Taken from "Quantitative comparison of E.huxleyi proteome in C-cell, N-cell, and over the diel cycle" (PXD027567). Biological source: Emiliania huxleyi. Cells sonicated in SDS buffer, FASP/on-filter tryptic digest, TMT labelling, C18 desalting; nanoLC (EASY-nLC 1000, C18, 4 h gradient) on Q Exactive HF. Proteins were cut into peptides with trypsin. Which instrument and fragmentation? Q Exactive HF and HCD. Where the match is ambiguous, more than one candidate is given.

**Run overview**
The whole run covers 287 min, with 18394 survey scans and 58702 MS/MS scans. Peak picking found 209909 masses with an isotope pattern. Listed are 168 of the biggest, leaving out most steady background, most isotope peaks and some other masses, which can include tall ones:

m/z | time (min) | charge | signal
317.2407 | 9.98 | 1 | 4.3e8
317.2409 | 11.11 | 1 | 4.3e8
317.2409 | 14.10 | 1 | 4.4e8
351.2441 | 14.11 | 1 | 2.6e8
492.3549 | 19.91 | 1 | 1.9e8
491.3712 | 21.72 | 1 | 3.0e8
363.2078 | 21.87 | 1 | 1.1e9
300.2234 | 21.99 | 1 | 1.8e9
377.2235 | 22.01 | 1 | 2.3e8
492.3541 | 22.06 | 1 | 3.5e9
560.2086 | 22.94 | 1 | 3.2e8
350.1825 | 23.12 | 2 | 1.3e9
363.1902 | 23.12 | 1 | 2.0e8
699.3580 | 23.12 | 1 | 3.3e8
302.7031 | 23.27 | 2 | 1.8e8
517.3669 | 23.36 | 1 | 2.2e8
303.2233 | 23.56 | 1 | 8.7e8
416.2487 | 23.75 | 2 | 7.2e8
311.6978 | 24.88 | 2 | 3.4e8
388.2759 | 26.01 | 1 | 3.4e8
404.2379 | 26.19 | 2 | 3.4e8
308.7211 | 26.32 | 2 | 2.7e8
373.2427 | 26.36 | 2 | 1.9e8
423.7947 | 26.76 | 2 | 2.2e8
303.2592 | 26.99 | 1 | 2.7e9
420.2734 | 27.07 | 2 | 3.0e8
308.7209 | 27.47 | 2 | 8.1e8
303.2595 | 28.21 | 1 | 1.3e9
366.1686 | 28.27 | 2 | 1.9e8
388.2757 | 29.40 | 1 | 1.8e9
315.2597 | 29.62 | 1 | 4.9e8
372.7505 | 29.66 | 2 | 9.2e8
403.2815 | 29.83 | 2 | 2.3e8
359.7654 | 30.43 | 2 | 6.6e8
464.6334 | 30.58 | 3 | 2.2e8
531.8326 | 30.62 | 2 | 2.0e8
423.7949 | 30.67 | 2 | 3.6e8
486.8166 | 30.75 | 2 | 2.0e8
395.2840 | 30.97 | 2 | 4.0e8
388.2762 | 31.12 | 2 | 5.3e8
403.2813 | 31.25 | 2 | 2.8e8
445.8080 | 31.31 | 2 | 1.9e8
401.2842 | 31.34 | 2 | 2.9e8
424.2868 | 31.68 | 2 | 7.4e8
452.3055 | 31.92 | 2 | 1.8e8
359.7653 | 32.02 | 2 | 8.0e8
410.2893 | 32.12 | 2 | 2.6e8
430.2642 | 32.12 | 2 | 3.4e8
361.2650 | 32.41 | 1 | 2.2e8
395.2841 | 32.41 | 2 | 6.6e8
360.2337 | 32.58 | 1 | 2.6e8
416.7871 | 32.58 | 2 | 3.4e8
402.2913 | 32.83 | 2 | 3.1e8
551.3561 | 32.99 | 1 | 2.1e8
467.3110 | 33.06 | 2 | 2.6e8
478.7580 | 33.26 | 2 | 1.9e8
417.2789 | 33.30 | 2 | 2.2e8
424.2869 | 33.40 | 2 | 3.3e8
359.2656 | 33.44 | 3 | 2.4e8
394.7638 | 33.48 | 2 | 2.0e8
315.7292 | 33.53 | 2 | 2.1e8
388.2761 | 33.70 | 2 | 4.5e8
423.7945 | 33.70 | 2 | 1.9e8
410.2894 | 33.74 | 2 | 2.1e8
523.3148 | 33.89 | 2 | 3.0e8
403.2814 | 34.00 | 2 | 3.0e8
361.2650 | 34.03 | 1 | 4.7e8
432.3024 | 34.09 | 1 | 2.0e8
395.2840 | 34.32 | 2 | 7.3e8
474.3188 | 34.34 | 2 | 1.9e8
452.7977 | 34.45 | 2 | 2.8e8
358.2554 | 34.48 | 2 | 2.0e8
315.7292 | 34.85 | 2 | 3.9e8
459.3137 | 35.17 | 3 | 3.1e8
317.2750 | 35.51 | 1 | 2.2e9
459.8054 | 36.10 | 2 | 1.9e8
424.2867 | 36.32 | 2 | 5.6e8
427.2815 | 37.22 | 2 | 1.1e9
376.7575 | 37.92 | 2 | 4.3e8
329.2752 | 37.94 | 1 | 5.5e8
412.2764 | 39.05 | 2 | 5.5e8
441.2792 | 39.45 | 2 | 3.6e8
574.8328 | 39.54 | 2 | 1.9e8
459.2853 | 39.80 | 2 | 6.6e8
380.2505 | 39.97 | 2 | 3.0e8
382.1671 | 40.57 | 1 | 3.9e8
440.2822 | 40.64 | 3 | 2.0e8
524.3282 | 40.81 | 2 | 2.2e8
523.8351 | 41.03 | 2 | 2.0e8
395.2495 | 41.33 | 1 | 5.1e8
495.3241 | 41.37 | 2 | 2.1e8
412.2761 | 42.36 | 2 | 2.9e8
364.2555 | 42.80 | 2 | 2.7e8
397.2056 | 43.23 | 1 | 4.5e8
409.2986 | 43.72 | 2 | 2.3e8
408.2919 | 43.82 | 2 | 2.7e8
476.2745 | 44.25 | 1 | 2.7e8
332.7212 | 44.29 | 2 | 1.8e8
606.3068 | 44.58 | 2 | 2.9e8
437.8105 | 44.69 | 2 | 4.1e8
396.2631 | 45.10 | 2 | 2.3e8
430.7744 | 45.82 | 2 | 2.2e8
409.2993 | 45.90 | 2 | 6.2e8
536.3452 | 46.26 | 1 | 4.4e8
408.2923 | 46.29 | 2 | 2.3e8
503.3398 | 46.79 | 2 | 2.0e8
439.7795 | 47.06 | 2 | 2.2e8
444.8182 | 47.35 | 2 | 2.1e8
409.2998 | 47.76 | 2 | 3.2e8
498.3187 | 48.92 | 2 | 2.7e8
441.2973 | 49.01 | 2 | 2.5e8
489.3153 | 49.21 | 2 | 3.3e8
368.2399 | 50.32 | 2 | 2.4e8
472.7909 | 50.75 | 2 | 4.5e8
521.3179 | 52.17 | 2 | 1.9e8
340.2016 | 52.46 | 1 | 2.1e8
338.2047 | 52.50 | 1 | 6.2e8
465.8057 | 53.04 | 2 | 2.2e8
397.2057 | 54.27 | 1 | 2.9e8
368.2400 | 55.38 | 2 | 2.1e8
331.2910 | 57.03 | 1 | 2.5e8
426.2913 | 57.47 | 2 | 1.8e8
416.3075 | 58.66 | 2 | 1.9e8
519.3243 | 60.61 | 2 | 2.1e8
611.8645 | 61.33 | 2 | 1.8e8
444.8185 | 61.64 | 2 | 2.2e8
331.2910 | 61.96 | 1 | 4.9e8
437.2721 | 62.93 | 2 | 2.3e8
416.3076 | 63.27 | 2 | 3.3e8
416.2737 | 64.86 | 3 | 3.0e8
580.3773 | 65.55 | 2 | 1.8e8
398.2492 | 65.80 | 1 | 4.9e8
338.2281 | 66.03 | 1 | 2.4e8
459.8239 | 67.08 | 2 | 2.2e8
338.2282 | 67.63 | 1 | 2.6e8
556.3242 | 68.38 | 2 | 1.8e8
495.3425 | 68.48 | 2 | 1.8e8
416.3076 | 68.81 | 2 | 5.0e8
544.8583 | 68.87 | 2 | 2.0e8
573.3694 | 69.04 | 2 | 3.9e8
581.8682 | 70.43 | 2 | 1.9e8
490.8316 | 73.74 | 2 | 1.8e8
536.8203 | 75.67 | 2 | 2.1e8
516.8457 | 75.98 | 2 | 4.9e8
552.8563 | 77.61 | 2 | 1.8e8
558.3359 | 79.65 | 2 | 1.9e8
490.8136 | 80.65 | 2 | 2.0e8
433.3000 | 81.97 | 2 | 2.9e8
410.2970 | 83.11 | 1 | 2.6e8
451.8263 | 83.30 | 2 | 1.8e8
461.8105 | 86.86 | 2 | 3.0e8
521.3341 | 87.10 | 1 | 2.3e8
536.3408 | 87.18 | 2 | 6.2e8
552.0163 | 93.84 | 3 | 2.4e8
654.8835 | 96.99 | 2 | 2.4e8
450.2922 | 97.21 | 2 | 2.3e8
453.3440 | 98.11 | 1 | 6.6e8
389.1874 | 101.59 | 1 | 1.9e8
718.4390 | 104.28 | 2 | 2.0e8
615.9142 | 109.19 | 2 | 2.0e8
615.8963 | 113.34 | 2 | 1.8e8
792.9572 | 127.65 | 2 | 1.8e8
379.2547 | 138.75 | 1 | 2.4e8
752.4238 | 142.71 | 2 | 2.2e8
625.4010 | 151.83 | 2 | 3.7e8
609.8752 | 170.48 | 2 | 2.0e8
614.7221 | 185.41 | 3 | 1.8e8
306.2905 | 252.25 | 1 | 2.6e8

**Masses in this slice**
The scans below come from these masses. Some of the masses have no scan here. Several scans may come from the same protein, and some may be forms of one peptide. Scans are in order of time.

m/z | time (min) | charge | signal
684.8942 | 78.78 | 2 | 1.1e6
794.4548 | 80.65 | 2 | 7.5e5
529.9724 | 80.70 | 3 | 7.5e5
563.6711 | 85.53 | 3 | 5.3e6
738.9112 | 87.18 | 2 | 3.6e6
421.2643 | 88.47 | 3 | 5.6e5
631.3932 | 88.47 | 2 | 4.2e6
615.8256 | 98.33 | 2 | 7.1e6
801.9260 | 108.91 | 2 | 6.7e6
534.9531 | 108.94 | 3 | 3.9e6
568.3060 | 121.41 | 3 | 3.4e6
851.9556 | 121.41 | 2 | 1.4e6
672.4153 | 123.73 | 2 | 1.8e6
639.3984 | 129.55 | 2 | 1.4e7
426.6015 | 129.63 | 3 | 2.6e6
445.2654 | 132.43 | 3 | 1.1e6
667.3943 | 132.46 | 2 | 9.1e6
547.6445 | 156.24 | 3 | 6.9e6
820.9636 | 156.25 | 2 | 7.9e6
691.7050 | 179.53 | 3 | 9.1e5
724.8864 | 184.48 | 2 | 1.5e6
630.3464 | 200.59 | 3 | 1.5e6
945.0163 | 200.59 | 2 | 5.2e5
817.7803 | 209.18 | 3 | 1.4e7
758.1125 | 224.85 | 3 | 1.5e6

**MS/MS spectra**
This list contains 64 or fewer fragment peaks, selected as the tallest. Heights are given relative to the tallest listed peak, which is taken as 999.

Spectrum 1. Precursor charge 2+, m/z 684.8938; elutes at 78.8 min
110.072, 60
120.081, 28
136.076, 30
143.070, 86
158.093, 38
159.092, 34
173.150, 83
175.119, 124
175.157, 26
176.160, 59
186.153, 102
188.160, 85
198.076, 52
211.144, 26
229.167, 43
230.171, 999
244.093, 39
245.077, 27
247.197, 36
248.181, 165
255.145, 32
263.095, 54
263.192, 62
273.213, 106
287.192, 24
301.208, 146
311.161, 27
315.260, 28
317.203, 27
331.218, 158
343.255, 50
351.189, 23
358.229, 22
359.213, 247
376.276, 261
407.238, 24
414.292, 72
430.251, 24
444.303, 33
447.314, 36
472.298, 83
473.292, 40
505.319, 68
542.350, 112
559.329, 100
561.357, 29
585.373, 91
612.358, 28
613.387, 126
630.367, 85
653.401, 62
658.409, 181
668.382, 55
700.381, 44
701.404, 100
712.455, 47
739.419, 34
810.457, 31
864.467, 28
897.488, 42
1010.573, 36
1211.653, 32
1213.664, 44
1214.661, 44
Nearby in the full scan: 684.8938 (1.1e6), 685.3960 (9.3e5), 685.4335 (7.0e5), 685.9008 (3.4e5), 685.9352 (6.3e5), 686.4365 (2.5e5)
Sequence: (+229.16)-ELSAAYEK(+229.16)
Match probability: 99%
Alternative assignments: none in contention
Source protein: MPN domain-containing protein (EMIHUDRAFT_73171, R1F4L3)
Peak annotations:
- y1, 376.276
- y2, 505.319
- y3, 668.382
- y4, 739.419
- y5, 810.457
- y6, 897.488
- y7, 1010.573
- b1, 359.213
- b2, 472.298
- b3, 559.329
- b4, 630.367
- b5, 701.404
- b6, 864.467
- b4-H2O, 612.358
- a1, 331.218
- a2, 444.303
- imm Y, 136.076
- whole tag, 230.171

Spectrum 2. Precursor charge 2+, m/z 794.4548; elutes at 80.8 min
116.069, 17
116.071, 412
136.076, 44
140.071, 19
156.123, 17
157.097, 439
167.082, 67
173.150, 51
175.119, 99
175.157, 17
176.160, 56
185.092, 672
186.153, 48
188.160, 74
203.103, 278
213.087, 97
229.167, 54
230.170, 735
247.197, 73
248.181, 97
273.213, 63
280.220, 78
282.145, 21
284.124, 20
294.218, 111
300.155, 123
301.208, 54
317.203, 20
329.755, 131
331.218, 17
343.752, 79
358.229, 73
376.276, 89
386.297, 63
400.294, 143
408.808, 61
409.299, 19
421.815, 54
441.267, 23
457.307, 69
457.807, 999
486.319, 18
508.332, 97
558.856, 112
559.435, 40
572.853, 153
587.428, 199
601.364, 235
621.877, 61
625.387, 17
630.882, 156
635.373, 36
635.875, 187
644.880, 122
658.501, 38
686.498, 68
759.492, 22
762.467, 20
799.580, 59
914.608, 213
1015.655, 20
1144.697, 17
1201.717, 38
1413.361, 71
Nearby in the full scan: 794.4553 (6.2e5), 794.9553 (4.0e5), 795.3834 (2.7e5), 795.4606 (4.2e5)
Sequence: (+229.16)-K(+229.16)VLDTEGSPSP
Match probability: 99%
Alternative assignments: none in contention
Source protein: UDP-glucose 6-dehydrogenase (EMIHUDRAFT_423315, R1FKY6)
Peak annotations:
- y1, 116.071
- y2, 203.103
- y3, 300.155
- b1, 587.428
- b2, 686.498
- b3, 799.580
- b4, 914.608
- b5, 1015.655
- b5²⁺, 508.332
- b6, 1144.697
- b6²⁺, 572.853
- b7, 1201.717
- b7²⁺, 601.364
- b8²⁺, 644.880
- y2-H2O, 185.092
- y3-H2O, 282.145
- b8-H2O²⁺, 635.875
- a1, 559.435
- a2, 658.501
- whole tag, 230.170

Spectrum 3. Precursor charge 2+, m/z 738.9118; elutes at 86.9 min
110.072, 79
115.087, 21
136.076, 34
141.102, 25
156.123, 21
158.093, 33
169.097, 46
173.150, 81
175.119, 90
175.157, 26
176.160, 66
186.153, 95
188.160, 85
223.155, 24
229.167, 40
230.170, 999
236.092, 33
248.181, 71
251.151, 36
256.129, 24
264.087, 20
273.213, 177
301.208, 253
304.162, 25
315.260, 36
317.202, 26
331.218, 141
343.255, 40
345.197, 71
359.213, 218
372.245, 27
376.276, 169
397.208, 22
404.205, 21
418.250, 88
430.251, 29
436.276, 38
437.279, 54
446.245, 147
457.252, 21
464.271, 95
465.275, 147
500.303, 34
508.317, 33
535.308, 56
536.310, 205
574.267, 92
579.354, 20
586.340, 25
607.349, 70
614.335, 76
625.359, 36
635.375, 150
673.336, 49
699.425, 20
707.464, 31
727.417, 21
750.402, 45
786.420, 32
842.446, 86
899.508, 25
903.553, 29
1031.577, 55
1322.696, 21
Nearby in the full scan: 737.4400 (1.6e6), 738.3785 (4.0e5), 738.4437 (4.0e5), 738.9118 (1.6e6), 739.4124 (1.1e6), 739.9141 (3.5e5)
Sequence: (+229.16)-ESPAIDVC(+57.02)K(+229.16)
Match probability: 99%
Alternative assignments: none in contention
Source protein: UDP-glucose 6-dehydrogenase (EMIHUDRAFT_423315, R1FKY6)
Peak annotations:
- y1, 376.276
- y2, 536.310
- y3, 635.375
- y4, 750.402
- y7, 1031.577
- b1, 359.213
- b2, 446.245
- b4, 614.335
- b5, 727.417
- b6, 842.446
- a1, 331.218
- a2, 418.250
- a4, 586.340
- a5, 699.425
- internal-SPA, 256.129
- internal-PAID, 397.208
- whole tag, 230.170

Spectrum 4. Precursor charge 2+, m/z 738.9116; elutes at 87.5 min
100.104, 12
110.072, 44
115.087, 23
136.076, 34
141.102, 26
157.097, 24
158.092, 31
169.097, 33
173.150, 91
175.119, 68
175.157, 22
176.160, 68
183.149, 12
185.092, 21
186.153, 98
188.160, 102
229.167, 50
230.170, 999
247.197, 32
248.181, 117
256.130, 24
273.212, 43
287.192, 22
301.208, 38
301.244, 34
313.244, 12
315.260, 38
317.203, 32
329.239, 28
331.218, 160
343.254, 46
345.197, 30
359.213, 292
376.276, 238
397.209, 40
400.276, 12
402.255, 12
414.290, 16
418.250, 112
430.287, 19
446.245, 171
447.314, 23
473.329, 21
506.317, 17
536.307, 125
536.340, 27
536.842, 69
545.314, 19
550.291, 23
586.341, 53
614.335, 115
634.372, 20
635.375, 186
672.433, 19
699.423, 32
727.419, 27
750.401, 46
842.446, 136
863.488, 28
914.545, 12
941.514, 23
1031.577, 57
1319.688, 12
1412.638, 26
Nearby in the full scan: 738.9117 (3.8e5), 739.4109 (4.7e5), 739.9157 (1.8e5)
Same precursor as scan 3. Shared peaks include that scan's b4, b5, b6, y1, y2, y3, y4 and y7.
Sequence: (+229.16)-ESPAIDVC(+57.02)K(+229.16)
Match probability: 99%
Alternative assignments: none in contention
Source protein: UDP-glucose 6-dehydrogenase (EMIHUDRAFT_423315, R1FKY6)
Peak annotations:
- y1, 376.276
- y2, 536.307
- y3, 635.375
- y4, 750.401
- y5, 863.488
- y7, 1031.577
- b1, 359.213
- b2, 446.245
- b4, 614.335
- b5, 727.419
- b6, 842.446
- b7, 941.514
- a1, 331.218
- a2, 418.250
- a4, 586.341
- a5, 699.423
- internal-SPA, 256.130
- internal-PAID, 397.209
- whole tag, 230.170

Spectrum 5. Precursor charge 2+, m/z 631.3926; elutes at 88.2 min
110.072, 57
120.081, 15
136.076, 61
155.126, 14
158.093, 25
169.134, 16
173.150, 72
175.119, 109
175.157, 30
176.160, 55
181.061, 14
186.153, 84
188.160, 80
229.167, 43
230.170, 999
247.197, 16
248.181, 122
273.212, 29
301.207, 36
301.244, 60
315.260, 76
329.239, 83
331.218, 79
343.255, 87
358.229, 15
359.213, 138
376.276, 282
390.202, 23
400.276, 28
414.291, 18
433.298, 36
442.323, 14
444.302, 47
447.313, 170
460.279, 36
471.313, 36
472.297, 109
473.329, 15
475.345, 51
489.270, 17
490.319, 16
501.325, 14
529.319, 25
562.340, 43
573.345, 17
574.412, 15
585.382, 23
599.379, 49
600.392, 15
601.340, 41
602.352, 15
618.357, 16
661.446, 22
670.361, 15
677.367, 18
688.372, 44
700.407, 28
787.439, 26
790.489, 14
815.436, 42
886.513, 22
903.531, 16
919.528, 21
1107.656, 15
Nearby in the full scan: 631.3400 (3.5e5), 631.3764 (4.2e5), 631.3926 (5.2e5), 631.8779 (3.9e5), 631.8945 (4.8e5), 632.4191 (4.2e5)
Sequence: (+229.16)-IEESVVK(+229.16)
Match probability: 99%
Alternative assignments: none in contention
Source protein: MPN domain-containing protein (EMIHUDRAFT_73171, R1F4L3)
Peak annotations:
- y1, 376.276
- y2, 475.345
- y3, 574.412
- y4, 661.446
- y5, 790.489
- y6, 919.528
- b1, 343.255
- b2, 472.297
- b3, 601.340
- b4, 688.372
- b5, 787.439
- b6, 886.513
- b4-H2O, 670.361
- a1, 315.260
- a2, 444.302
- a3, 573.345
- whole tag, 230.170

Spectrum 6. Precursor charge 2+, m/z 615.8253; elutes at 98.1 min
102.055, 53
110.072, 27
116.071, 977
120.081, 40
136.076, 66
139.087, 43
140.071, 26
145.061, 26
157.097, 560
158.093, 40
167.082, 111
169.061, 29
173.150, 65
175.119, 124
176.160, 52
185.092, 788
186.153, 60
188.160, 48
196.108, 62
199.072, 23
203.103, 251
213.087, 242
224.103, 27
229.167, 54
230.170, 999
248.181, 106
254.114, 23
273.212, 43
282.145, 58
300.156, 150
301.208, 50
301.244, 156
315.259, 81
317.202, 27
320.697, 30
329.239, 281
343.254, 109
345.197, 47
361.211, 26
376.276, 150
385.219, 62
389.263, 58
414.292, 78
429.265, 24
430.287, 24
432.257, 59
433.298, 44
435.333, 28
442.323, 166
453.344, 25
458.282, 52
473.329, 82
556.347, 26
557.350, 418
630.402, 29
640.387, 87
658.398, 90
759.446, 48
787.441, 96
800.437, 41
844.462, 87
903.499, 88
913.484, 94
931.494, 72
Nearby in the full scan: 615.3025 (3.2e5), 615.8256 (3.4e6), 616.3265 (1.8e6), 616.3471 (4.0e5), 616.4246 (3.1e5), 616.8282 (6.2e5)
Compared with scan 2, this peptide measures about 357.26 Da lighter. Shared peaks include that scan's y1, y2 and y3. Moved by the same mass: that scan's b2 to 329.239 (b1 here), b3 to 442.323 (b2 here), b4 to 557.350 (b3 here), b5 to 658.398 (b4 here), b6 to 787.441 (b5 here).
Sequence: (+229.16)-VLDTEGSPSP
Match probability: 99%
Alternative assignments: none in contention
Source protein: UDP-glucose 6-dehydrogenase (EMIHUDRAFT_423315, R1FKY6)
Peak annotations:
- y1, 116.071
- y2, 203.103
- y3, 300.156
- b1, 329.239
- b2, 442.323
- b3, 557.350
- b4, 658.398
- b5, 787.441
- b6, 844.462
- b7, 931.494
- y2-H2O, 185.092
- y3-H2O, 282.145
- b4-H2O, 640.387
- b7-H2O, 913.484
- a1, 301.244
- a4, 630.402
- a5, 759.446
- a7, 903.499
- internal-GS, 145.061
- imm E, 102.055
- whole tag, 230.170

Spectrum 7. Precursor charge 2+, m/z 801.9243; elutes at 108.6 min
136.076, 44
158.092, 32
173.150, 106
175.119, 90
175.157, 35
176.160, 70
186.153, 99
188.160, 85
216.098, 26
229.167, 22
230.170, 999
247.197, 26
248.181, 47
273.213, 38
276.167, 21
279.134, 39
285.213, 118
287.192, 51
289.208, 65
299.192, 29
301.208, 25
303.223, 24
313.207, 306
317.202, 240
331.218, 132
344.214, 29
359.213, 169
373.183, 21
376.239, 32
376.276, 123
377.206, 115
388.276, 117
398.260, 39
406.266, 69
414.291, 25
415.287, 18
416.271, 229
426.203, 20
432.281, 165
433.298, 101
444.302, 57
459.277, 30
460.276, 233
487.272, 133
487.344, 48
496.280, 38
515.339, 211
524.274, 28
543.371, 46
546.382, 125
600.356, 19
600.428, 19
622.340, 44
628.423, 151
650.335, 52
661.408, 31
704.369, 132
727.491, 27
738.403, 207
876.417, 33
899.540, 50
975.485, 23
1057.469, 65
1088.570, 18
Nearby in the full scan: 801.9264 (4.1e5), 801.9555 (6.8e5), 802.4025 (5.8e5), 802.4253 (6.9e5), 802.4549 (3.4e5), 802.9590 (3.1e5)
Sequence: (+229.16)-EQYYEDLGK(+229.16)
Match probability: 99%
Alternative assignments: none in contention
Source protein: UDP-glucose 6-dehydrogenase (EMIHUDRAFT_423315, R1FKY6)
Peak annotations:
- y1, 376.276
- y2, 433.298
- y3, 546.382
- y4, 661.408
- b1, 359.213
- b2, 487.272
- b3, 650.335
- b6, 1057.469
- y2-H2O, 415.287
- y2-NH3, 416.271
- a1, 331.218
- a2, 459.277
- a3, 622.340
- imm Y, 136.076
- whole tag, 230.170
Probable second peptide in the scan: (+229.16)-SVVLVGDVGGTNTR (2+, m/z 801.96): y1 175.119, y2 276.167, b3 515.339, b4 628.423, y7 704.369, b5 727.491, y9 876.417, b7 899.540, y10 975.485, y11 1088.570

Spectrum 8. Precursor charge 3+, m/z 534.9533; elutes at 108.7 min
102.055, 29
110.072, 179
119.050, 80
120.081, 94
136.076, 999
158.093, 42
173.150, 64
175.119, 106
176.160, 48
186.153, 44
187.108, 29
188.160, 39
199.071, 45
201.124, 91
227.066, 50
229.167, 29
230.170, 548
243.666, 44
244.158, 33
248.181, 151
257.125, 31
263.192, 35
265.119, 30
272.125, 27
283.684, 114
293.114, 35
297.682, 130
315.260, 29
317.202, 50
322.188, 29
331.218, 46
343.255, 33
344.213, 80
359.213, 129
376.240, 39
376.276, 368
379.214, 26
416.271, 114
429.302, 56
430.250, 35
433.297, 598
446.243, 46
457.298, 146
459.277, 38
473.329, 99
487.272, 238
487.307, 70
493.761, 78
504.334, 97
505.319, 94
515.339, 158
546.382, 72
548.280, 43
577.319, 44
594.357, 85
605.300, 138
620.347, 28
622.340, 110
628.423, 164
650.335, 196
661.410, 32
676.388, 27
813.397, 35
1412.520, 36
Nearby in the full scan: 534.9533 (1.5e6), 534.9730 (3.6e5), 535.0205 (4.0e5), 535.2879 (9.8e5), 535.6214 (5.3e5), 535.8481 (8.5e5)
Same neutral mass as scan 7, at another charge and at about the same time. Recurring here: that scan's b1, b2, b3, y1, y2, y3 and y4.
Sequence: (+229.16)-EQYYEDLGK(+229.16)
Match probability: 99%
Alternative assignments: none in contention
Source protein: UDP-glucose 6-dehydrogenase (EMIHUDRAFT_423315, R1FKY6)
Peak annotations:
- y1, 376.276
- y2, 433.297
- y3, 546.382
- y4, 661.410
- b1, 359.213
- b2, 487.272
- b3, 650.335
- b4, 813.397
- y2-NH3, 416.271
- a1, 331.218
- a2, 459.277
- a3, 622.340
- internal-YE-CO, 265.119
- internal-YE, 293.114
- imm E, 102.055
- imm Y, 136.076
- whole tag, 230.170

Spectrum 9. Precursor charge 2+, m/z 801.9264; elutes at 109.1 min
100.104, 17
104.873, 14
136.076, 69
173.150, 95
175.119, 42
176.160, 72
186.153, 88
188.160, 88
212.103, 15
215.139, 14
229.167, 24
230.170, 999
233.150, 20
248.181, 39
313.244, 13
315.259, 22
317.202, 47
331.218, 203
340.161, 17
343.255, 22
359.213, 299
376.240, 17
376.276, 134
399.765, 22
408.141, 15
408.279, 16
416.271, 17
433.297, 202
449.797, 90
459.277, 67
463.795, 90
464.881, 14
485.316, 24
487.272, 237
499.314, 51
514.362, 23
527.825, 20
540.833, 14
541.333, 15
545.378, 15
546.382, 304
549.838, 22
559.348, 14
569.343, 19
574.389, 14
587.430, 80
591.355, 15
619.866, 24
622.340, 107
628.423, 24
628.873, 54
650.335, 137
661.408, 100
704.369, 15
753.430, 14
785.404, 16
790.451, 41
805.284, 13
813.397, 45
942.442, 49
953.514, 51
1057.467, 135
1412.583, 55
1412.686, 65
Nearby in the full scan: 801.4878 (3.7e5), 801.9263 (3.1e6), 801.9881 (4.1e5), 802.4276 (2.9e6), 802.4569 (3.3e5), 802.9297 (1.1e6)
Same neutral mass as scan 8, in a different charge state and at about the same time. The peaks in common include that scan's b1, b2, b3, b4, y1, y2, y3 and y4.
Sequence: (+229.16)-EQYYEDLGK(+229.16)
Match probability: 99%
Alternative assignments: none in contention
Source protein: UDP-glucose 6-dehydrogenase (EMIHUDRAFT_423315, R1FKY6)
Peak annotations:
- y1, 376.276
- y2, 433.297
- y3, 546.382
- y4, 661.408
- y5, 790.451
- y6, 953.514
- b1, 359.213
- b2, 487.272
- b3, 650.335
- b4, 813.397
- b5, 942.442
- b6, 1057.467
- y2-NH3, 416.271
- a1, 331.218
- a2, 459.277
- a3, 622.340
- a4, 785.404
- internal-YED, 408.141
- imm Y, 136.076
- whole tag, 230.170

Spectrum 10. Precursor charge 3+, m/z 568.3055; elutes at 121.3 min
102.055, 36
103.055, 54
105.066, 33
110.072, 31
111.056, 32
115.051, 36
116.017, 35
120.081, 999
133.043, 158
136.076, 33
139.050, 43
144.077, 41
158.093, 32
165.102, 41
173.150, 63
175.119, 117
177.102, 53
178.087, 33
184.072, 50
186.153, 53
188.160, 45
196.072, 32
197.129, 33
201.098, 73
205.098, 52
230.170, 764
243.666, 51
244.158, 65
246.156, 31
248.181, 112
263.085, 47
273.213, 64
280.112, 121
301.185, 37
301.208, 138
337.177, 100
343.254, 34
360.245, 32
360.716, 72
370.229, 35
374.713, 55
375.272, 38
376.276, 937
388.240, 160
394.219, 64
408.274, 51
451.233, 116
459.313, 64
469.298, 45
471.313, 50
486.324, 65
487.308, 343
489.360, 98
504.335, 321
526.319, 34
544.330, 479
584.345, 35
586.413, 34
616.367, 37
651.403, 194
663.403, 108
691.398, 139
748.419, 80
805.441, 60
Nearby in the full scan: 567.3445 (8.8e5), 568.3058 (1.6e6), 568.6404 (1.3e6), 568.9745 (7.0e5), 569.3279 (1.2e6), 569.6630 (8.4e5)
Sequence: (+229.16)-ASVGFGGSC(+57.02)FQK(+229.16)
Match probability: 99%
Alternative assignments: none in contention
Source protein: UDP-glucose 6-dehydrogenase (EMIHUDRAFT_423315, R1FKY6)
Peak annotations:
- y1, 376.276
- y2, 504.335
- y3, 651.403
- b1, 301.208
- b2, 388.240
- b3, 487.308
- b4, 544.330
- b5, 691.398
- b6, 748.419
- b7, 805.441
- y2-H2O, 486.324
- y2-NH3²⁺, 244.158
- b2-H2O, 370.229
- b3-H2O, 469.298
- b4-H2O, 526.319
- a1, 273.213
- a2, 360.245
- a3, 459.313
- a5, 663.403
- internal-GG, 115.051
- internal-GF-CO, 177.102
- internal-GF, 205.098
- imm F, 120.081
- imm C(cam), 133.043
- whole tag, 230.170

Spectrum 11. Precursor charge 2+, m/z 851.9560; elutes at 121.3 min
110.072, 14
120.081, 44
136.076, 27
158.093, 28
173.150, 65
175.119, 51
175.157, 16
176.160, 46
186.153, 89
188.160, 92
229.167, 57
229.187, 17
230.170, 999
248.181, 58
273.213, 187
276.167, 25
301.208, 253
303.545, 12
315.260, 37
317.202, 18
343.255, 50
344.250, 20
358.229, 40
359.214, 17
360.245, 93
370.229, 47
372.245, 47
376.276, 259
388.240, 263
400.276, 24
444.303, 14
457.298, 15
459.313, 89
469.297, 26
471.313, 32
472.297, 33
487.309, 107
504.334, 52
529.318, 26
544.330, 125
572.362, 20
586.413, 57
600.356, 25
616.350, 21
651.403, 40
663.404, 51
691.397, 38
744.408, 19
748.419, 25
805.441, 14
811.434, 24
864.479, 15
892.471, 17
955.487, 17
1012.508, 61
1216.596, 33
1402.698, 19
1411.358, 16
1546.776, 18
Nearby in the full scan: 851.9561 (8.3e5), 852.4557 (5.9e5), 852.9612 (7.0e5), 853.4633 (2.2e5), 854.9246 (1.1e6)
Same neutral mass as scan 10, in a different charge state and at about the same time. Recurring here: scan 10's b3, b4, b5, b6, b7, y1, y2 and y3.
Sequence: (+229.16)-ASVGFGGSC(+57.02)FQK(+229.16)
Match probability: 99%
Alternative assignments: none in contention
Source protein: UDP-glucose 6-dehydrogenase (EMIHUDRAFT_423315, R1FKY6)
Peak annotations:
- y1, 376.276
- y2, 504.334
- y3, 651.403
- y4, 811.434
- y6, 955.487
- y7, 1012.508
- y9, 1216.596
- y11, 1402.698
- b1, 301.208
- b2, 388.240
- b3, 487.309
- b4, 544.330
- b5, 691.397
- b6, 748.419
- b7, 805.441
- b8, 892.471
- b2-H2O, 370.229
- b3-H2O, 469.297
- a1, 273.213
- a2, 360.245
- a3, 459.313
- a5, 663.404
- a8, 864.479
- imm F, 120.081
- whole tag, 230.170

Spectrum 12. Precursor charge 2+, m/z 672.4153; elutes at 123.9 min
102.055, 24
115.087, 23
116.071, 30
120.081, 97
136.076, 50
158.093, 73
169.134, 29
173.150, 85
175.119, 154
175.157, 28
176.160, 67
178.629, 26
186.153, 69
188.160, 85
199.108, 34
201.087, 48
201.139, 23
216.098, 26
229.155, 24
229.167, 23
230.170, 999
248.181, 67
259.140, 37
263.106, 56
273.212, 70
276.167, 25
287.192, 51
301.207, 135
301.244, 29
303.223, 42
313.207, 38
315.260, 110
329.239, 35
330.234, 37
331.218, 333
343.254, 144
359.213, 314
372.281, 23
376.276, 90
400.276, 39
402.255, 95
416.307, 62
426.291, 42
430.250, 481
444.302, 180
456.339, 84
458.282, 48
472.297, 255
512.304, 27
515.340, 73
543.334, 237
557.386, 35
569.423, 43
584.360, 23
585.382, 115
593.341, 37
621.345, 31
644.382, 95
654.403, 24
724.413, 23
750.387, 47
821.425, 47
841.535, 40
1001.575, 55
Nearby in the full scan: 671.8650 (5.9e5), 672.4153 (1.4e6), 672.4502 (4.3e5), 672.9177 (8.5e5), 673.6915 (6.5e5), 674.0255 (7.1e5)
Sequence: (+229.16)-ILLSQGINTR
Match probability: 85%
Alternative assignments: none in contention
Source protein: Uncharacterized protein (EMIHUDRAFT_439568, R1FNR2)
Peak annotations:
- y1, 175.119
- y2, 276.167
- y9, 1001.575
- b1, 343.254
- b2, 456.339
- b3, 569.423
- b6, 841.535
- y1-NH3, 158.093
- y2-NH3, 259.140
- a1, 315.260
- whole tag, 230.170
Probable second peptide in the scan: (+229.16)-EVYEAFVTR (2+, m/z 671.87): b2 458.282, y5 593.341, b3 621.345, b4 750.387, b5 821.425

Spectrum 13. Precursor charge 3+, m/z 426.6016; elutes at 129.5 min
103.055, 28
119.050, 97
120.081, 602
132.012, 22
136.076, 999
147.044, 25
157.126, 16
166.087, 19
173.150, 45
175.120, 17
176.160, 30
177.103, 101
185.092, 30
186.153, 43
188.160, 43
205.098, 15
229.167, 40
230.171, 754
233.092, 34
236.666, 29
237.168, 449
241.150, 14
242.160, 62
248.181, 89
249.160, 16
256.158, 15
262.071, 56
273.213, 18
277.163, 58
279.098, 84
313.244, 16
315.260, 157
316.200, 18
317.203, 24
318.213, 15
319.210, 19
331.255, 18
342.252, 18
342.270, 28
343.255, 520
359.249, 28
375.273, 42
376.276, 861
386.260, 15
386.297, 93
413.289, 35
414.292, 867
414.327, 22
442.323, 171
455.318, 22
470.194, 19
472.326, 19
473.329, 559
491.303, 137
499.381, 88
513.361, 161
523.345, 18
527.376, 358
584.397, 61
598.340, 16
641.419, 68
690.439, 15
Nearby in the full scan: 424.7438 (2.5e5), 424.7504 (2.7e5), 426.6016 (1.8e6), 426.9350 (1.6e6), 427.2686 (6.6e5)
Sequence: (+229.16)-LAIYDPK(+229.16)
Match probability: 98%
Alternative assignments: none in contention
Source protein: UDP-glucose 6-dehydrogenase (EMIHUDRAFT_423315, R1FKY6)
Peak annotations:
- y1, 376.276
- y2, 473.329
- y2²⁺, 237.168
- b1, 343.255
- b2, 414.292
- b3, 527.376
- b4, 690.439
- y1-NH3, 359.249
- y2-H2O, 455.318
- a1, 315.260
- a2, 386.297
- a3, 499.381
- internal-YD, 279.098
- imm Y, 136.076
- whole tag, 230.171

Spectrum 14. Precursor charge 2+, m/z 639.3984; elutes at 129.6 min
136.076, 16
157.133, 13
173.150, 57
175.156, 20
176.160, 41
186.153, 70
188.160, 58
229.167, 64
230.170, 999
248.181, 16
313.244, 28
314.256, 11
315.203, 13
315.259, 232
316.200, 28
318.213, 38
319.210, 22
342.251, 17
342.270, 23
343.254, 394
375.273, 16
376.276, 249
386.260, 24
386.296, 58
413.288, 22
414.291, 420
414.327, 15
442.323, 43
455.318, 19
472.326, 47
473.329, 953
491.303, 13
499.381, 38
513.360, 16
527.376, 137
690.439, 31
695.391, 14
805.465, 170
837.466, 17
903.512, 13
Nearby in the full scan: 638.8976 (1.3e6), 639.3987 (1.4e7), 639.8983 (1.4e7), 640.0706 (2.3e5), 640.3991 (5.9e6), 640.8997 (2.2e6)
Same neutral mass as scan 13, in a different charge state and at about the same time. The peaks in common include that scan's b1, b2, b3, b4, y1 and y2.
Sequence: (+229.16)-LAIYDPK(+229.16)
Match probability: 99%
Alternative assignments: none in contention
Source protein: UDP-glucose 6-dehydrogenase (EMIHUDRAFT_423315, R1FKY6)
Peak annotations:
- y1, 376.276
- y2, 473.329
- b1, 343.254
- b2, 414.291
- b3, 527.376
- b4, 690.439
- b5, 805.465
- y2-H2O, 455.318
- a1, 315.259
- a2, 386.296
- a3, 499.381
- imm Y, 136.076
- whole tag, 230.170
Probable second peptide in the scan: (+229.16)-LVAAGFDK(+229.16) (2+, m/z 639.90): b2 442.323, y2 491.303, b3 513.360, y4 695.391, y6 837.466, b7 903.512

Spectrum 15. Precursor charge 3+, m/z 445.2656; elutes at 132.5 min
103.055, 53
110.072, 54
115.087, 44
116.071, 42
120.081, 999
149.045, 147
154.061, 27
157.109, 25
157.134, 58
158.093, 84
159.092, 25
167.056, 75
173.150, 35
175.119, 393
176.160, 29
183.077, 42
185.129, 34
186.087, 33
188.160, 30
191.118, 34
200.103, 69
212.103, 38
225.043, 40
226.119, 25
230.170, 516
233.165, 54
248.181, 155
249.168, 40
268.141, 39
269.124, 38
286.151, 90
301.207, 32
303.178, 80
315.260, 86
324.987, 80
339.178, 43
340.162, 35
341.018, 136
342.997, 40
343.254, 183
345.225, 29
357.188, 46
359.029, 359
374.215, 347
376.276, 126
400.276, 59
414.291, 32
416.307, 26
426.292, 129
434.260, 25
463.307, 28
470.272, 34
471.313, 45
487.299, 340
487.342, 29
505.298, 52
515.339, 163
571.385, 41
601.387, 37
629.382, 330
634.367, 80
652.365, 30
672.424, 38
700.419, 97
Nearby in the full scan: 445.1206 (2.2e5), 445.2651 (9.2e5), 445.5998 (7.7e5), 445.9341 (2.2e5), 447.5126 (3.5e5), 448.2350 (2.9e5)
Sequence: (+229.16)-LTANAFLAQR
Match probability: 99%
Alternative assignments: none in contention
Source protein: UDP-glucose 6-dehydrogenase (EMIHUDRAFT_423315, R1FKY6)
Peak annotations:
- y1, 175.119
- y2, 303.178
- y3, 374.215
- y4, 487.299
- y5, 634.367
- b1, 343.254
- b3, 515.339
- b4, 629.382
- b5, 700.419
- y1-H2O, 157.109
- y1-NH3, 158.093
- y2-NH3, 286.151
- y3-NH3, 357.188
- y4-NH3, 470.272
- b2-H2O, 426.292
- a1, 315.260
- a2, 416.307
- a3, 487.342
- a4, 601.387
- a5, 672.424
- internal-LA-CO, 157.134
- internal-LA, 185.129
- internal-AN, 186.087
- internal-AQ, 200.103
- imm F, 120.081
- whole tag, 230.170

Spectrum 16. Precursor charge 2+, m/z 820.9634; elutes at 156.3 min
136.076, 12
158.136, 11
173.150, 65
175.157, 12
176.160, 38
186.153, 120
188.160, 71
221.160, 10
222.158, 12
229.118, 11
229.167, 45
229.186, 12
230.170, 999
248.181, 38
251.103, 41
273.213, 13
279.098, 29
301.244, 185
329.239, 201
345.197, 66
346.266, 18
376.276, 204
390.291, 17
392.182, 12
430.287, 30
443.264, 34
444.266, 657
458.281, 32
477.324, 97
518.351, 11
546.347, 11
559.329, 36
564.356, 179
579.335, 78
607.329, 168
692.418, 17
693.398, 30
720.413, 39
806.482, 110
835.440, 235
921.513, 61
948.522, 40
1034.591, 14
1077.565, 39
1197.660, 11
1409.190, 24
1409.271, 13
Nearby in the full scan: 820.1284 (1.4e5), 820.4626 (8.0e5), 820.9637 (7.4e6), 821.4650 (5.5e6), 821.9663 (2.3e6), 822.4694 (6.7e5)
Sequence: (+229.16)-VDYIDLESTK(+229.16)
Match probability: 99%
Alternative assignments: none in contention
Source protein: Leucine-rich repeat-containing N-terminal plant-type domain-containing protein (EMIHUDRAFT_223077, R1G2V7)
Peak annotations:
- y1, 376.276
- y2, 477.324
- y3, 564.356
- y4, 693.398
- y5, 806.482
- y6, 921.513
- y7, 1034.591
- y8, 1197.660
- b1, 329.239
- b2, 444.266
- b3, 607.329
- b4, 720.413
- b5, 835.440
- b6, 948.522
- b7, 1077.565
- y3-H2O, 546.347
- a1, 301.244
- a3, 579.335
- a4, 692.418
- internal-ID, 229.118
- internal-DY-CO, 251.103
- internal-DY, 279.098
- internal-DYI, 392.182
- imm Y, 136.076
- whole tag, 230.170

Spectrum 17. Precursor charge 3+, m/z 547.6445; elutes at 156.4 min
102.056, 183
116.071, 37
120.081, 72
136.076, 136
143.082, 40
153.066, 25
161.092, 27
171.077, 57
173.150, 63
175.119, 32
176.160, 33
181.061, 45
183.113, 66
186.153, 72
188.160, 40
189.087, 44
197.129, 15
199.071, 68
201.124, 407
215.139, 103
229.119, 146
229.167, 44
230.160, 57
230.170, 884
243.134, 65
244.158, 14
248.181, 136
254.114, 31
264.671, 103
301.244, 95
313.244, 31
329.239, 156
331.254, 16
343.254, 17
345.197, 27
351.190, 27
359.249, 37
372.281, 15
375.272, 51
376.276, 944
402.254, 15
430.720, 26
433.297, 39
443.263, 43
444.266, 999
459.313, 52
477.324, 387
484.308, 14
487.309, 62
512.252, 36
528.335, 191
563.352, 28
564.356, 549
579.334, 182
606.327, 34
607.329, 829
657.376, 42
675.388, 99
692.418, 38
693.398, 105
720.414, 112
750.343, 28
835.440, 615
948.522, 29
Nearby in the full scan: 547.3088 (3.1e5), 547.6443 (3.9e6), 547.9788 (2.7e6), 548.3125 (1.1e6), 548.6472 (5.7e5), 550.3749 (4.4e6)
The same neutral mass as scan 16, in a different charge state and at about the same time. The peaks in common include that scan's b3, b4, b5, b6, y1, y2, y3 and y4.
Sequence: (+229.16)-VDYIDLESTK(+229.16)
Match probability: 99%
Alternative assignments: none in contention
Source protein: Leucine-rich repeat-containing N-terminal plant-type domain-containing protein (EMIHUDRAFT_223077, R1G2V7)
Peak annotations:
- y1, 376.276
- y2, 477.324
- y3, 564.356
- y4, 693.398
- b1, 329.239
- b2, 444.266
- b3, 607.329
- b4, 720.414
- b5, 835.440
- b6, 948.522
- y1-NH3, 359.249
- y2-H2O, 459.313
- y2-H2O²⁺, 230.160
- y4-H2O, 675.388
- a1, 301.244
- a3, 579.334
- a4, 692.418
- internal-ST-CO, 161.092
- internal-ST-H2O, 171.077
- internal-ST, 189.087
- internal-ID-CO, 201.124
- internal-LE-CO, 215.139
- internal-ID, 229.119
- internal-LE, 243.134
- imm E, 102.056
- imm Y, 136.076
- whole tag, 230.170

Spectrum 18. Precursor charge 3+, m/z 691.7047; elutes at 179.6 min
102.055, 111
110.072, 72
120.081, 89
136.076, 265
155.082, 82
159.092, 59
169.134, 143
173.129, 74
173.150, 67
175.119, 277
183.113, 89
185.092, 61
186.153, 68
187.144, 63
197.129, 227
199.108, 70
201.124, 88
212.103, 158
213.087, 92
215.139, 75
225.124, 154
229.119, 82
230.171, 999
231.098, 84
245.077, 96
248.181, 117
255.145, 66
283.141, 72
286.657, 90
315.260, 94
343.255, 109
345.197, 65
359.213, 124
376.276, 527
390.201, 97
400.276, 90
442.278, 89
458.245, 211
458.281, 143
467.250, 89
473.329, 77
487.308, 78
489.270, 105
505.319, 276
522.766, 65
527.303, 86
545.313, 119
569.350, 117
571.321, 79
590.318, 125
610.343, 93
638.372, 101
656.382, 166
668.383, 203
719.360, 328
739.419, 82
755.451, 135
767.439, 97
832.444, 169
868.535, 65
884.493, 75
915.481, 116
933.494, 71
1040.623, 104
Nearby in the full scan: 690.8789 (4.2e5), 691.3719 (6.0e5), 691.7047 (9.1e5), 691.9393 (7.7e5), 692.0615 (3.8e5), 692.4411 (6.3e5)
Sequence: (+229.16)-C(+57.02)VTELTELSAAYEK(+229.16) with an M+1 precursor
Match probability: 99%
Alternative assignments: none in contention
Source protein: MPN domain-containing protein (EMIHUDRAFT_73171, R1F4L3)
Peak annotations:
- y1, 376.276
- y2, 505.319
- y3, 668.383
- y4, 739.419
- b1, 390.201
- b2, 489.270
- b3, 590.318
- b4, 719.360
- b5, 832.444
- b6, 933.494
- y2-H2O, 487.308
- b6-H2O, 915.481
- imm E, 102.055
- imm Y, 136.076
- whole tag, 230.171

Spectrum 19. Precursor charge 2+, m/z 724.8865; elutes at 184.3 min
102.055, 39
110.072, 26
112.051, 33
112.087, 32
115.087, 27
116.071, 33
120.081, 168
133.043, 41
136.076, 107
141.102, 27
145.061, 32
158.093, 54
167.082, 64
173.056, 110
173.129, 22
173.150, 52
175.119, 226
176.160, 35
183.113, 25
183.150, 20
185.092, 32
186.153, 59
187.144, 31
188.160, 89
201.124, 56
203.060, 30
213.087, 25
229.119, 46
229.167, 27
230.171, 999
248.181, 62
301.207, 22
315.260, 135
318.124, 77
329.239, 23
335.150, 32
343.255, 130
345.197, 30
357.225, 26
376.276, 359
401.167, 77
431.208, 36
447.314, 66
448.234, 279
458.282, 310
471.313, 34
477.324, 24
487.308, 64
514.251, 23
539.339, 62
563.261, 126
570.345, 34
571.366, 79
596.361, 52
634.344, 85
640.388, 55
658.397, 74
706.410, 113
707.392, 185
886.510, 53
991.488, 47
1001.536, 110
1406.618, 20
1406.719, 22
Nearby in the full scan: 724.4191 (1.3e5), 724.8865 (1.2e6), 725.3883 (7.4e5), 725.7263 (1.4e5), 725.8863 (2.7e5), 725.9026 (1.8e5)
Sequence: (+229.16)-LDLSLDDLC(+57.02)R
Match probability: 99%
Alternative assignments: none in contention
Source protein: RNA-binding protein (EMIHUDRAFT_426477, R1FPR2)
Peak annotations:
- y1, 175.119
- y2, 335.150
- y3, 448.234
- y4, 563.261
- y8, 991.488
- b1, 343.255
- b2, 458.282
- b3, 571.366
- b4, 658.397
- b6, 886.510
- b7, 1001.536
- y1-NH3, 158.093
- y2-NH3, 318.124
- y3-NH3, 431.208
- b4-H2O, 640.388
- a1, 315.260
- imm R-NH3, 112.087
- imm C(cam), 133.043
- whole tag, 230.171

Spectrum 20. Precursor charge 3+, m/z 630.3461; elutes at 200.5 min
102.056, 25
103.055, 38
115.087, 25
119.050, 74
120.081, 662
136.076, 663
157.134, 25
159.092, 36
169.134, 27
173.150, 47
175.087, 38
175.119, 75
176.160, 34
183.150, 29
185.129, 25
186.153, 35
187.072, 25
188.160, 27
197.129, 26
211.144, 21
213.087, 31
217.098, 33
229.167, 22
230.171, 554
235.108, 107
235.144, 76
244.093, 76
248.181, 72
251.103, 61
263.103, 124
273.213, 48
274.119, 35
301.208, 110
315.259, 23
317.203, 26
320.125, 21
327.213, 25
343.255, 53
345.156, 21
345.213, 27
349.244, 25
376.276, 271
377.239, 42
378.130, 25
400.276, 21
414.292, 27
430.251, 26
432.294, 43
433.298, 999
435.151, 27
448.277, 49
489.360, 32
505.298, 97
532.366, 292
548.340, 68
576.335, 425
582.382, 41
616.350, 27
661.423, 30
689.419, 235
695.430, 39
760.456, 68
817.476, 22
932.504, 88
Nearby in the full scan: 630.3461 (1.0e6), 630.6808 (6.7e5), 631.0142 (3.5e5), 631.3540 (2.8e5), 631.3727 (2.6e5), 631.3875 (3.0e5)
Sequence: (+229.16)-AFGALAGDFDYVGK(+229.16)
Match probability: 99%
Alternative assignments: none in contention
Source protein: Uncharacterized protein (EMIHUDRAFT_439568, R1FNR2)
Peak annotations:
- y1, 376.276
- y2, 433.298
- y3, 532.366
- y4, 695.430
- b1, 301.208
- b2, 448.277
- b3, 505.298
- b4, 576.335
- b5, 689.419
- b6, 760.456
- b7, 817.476
- b8, 932.504
- a1, 273.213
- a4, 548.340
- a5, 661.423
- internal-AL-CO, 157.134
- internal-AL, 185.129
- internal-DF-CO, 235.108
- internal-AGD, 244.093
- internal-DF, 263.103
- internal-GDF, 320.125
- internal-DFD, 378.130
- internal-GDFD, 435.151
- imm F, 120.081
- imm Y, 136.076
- whole tag, 230.171

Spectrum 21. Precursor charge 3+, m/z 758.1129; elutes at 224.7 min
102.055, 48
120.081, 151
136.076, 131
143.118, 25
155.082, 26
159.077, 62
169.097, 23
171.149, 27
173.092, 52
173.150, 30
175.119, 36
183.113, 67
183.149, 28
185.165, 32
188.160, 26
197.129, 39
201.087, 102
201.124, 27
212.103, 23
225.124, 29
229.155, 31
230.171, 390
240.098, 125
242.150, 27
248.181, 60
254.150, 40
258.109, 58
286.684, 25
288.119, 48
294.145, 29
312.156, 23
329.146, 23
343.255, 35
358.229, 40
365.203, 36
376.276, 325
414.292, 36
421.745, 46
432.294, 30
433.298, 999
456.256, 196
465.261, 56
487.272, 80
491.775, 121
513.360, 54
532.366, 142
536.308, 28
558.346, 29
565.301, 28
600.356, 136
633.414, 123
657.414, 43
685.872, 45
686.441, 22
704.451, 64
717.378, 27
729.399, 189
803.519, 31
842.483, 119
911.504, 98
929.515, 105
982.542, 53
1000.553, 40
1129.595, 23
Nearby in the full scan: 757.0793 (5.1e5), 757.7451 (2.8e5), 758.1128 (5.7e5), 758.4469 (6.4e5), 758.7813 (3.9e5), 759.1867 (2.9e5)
Sequence: (+229.16)-QEIELSAEQLVVATVGK(+229.16)
Match probability: 99%
Alternative assignments: none in contention
Source protein: MPN domain-containing protein (EMIHUDRAFT_73171, R1F4L3)
Peak annotations:
- y1, 376.276
- y2, 433.298
- y3, 532.366
- y4, 633.414
- y5, 704.451
- y6, 803.519
- b1, 358.229
- b2, 487.272
- b3, 600.356
- b4, 729.399
- b5, 842.483
- b6, 929.515
- b7, 1000.553
- b8, 1129.595
- y5-H2O, 686.441
- b6-H2O, 911.504
- b7-H2O, 982.542
- internal-AT-H2O, 155.082
- internal-SA, 159.077
- internal-AT, 173.092
- internal-LS-H2O, 183.113
- internal-AE, 201.087
- internal-LS, 201.124
- internal-EQ-H2O, 240.098
- internal-QL, 242.150
- internal-EQ, 258.109
- internal-SAE, 288.119
- internal-AEQ, 329.146
- imm E, 102.055
- whole tag, 230.171

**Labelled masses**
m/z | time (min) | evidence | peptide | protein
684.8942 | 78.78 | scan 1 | (+229.16)-ELSAAYEK(+229.16) | MPN domain-containing protein (R1F4L3)
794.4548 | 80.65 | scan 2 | (+229.16)-K(+229.16)VLDTEGSPSP | UDP-glucose 6-dehydrogenase (R1FKY6)
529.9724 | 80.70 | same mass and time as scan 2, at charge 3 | (+229.16)-K(+229.16)VLDTEGSPSP | UDP-glucose 6-dehydrogenase (R1FKY6)
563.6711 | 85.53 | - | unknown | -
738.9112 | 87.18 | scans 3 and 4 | (+229.16)-ESPAIDVC(+57.02)K(+229.16) | UDP-glucose 6-dehydrogenase (R1FKY6)
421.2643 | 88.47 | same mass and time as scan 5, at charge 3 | (+229.16)-IEESVVK(+229.16) | MPN domain-containing protein (R1F4L3)
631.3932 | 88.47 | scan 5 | (+229.16)-IEESVVK(+229.16) | MPN domain-containing protein (R1F4L3)
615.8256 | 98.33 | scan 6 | (+229.16)-VLDTEGSPSP | UDP-glucose 6-dehydrogenase (R1FKY6)
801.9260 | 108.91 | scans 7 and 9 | (+229.16)-EQYYEDLGK(+229.16) | UDP-glucose 6-dehydrogenase (R1FKY6)
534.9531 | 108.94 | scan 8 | (+229.16)-EQYYEDLGK(+229.16) | UDP-glucose 6-dehydrogenase (R1FKY6)
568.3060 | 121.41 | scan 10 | (+229.16)-ASVGFGGSC(+57.02)FQK(+229.16) | UDP-glucose 6-dehydrogenase (R1FKY6)
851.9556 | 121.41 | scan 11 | (+229.16)-ASVGFGGSC(+57.02)FQK(+229.16) | UDP-glucose 6-dehydrogenase (R1FKY6)
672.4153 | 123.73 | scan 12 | (+229.16)-ILLSQGINTR | Uncharacterized protein (R1FNR2)
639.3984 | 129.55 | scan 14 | (+229.16)-LAIYDPK(+229.16) | UDP-glucose 6-dehydrogenase (R1FKY6)
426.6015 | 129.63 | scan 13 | (+229.16)-LAIYDPK(+229.16) | UDP-glucose 6-dehydrogenase (R1FKY6)
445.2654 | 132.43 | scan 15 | (+229.16)-LTANAFLAQR | UDP-glucose 6-dehydrogenase (R1FKY6)
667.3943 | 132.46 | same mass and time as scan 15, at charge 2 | (+229.16)-LTANAFLAQR | UDP-glucose 6-dehydrogenase (R1FKY6)
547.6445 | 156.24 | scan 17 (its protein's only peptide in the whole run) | (+229.16)-VDYIDLESTK(+229.16) | Leucine-rich repeat-containing N-terminal plant-type domain-containing protein (R1G2V7) (rests on one peptide)
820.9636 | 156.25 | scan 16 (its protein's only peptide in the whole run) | (+229.16)-VDYIDLESTK(+229.16) | Leucine-rich repeat-containing N-terminal plant-type domain-containing protein (R1G2V7) (rests on one peptide)
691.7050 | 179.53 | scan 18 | (+229.16)-C(+57.02)VTELTELSAAYEK(+229.16) with an M+1 precursor | MPN domain-containing protein (R1F4L3)
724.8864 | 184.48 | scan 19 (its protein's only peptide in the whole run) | (+229.16)-LDLSLDDLC(+57.02)R | RNA-binding protein (R1FPR2) (rests on one peptide)
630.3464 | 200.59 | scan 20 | (+229.16)-AFGALAGDFDYVGK(+229.16) | Uncharacterized protein (R1FNR2)
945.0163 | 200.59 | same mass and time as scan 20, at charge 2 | (+229.16)-AFGALAGDFDYVGK(+229.16) | Uncharacterized protein (R1FNR2)
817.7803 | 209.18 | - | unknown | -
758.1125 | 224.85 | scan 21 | (+229.16)-QEIELSAEQLVVATVGK(+229.16) | MPN domain-containing protein (R1F4L3)

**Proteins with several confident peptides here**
- Scans 1, 5, 18 and 21: 4 peptides of MPN domain-containing protein (EMIHUDRAFT_73171, R1F4L3). These scans cover residues 244-257, 261-277 and 284-290 of its 309 residues.
- Scans 2, 3, 4, 6, 7, 8, 9, 10, 11, 13, 14 and 15: 7 peptides of UDP-glucose 6-dehydrogenase (EMIHUDRAFT_423315, R1FKY6). These scans cover residues 229-238, 276-287, 355-363, 372-378, 382-390 and 467-477 of its 477 residues.
- Scans 12 and 20: 2 peptides of Uncharacterized protein (EMIHUDRAFT_439568, R1FNR2). These scans cover residues 112-121 and 186-199 of its 361 residues.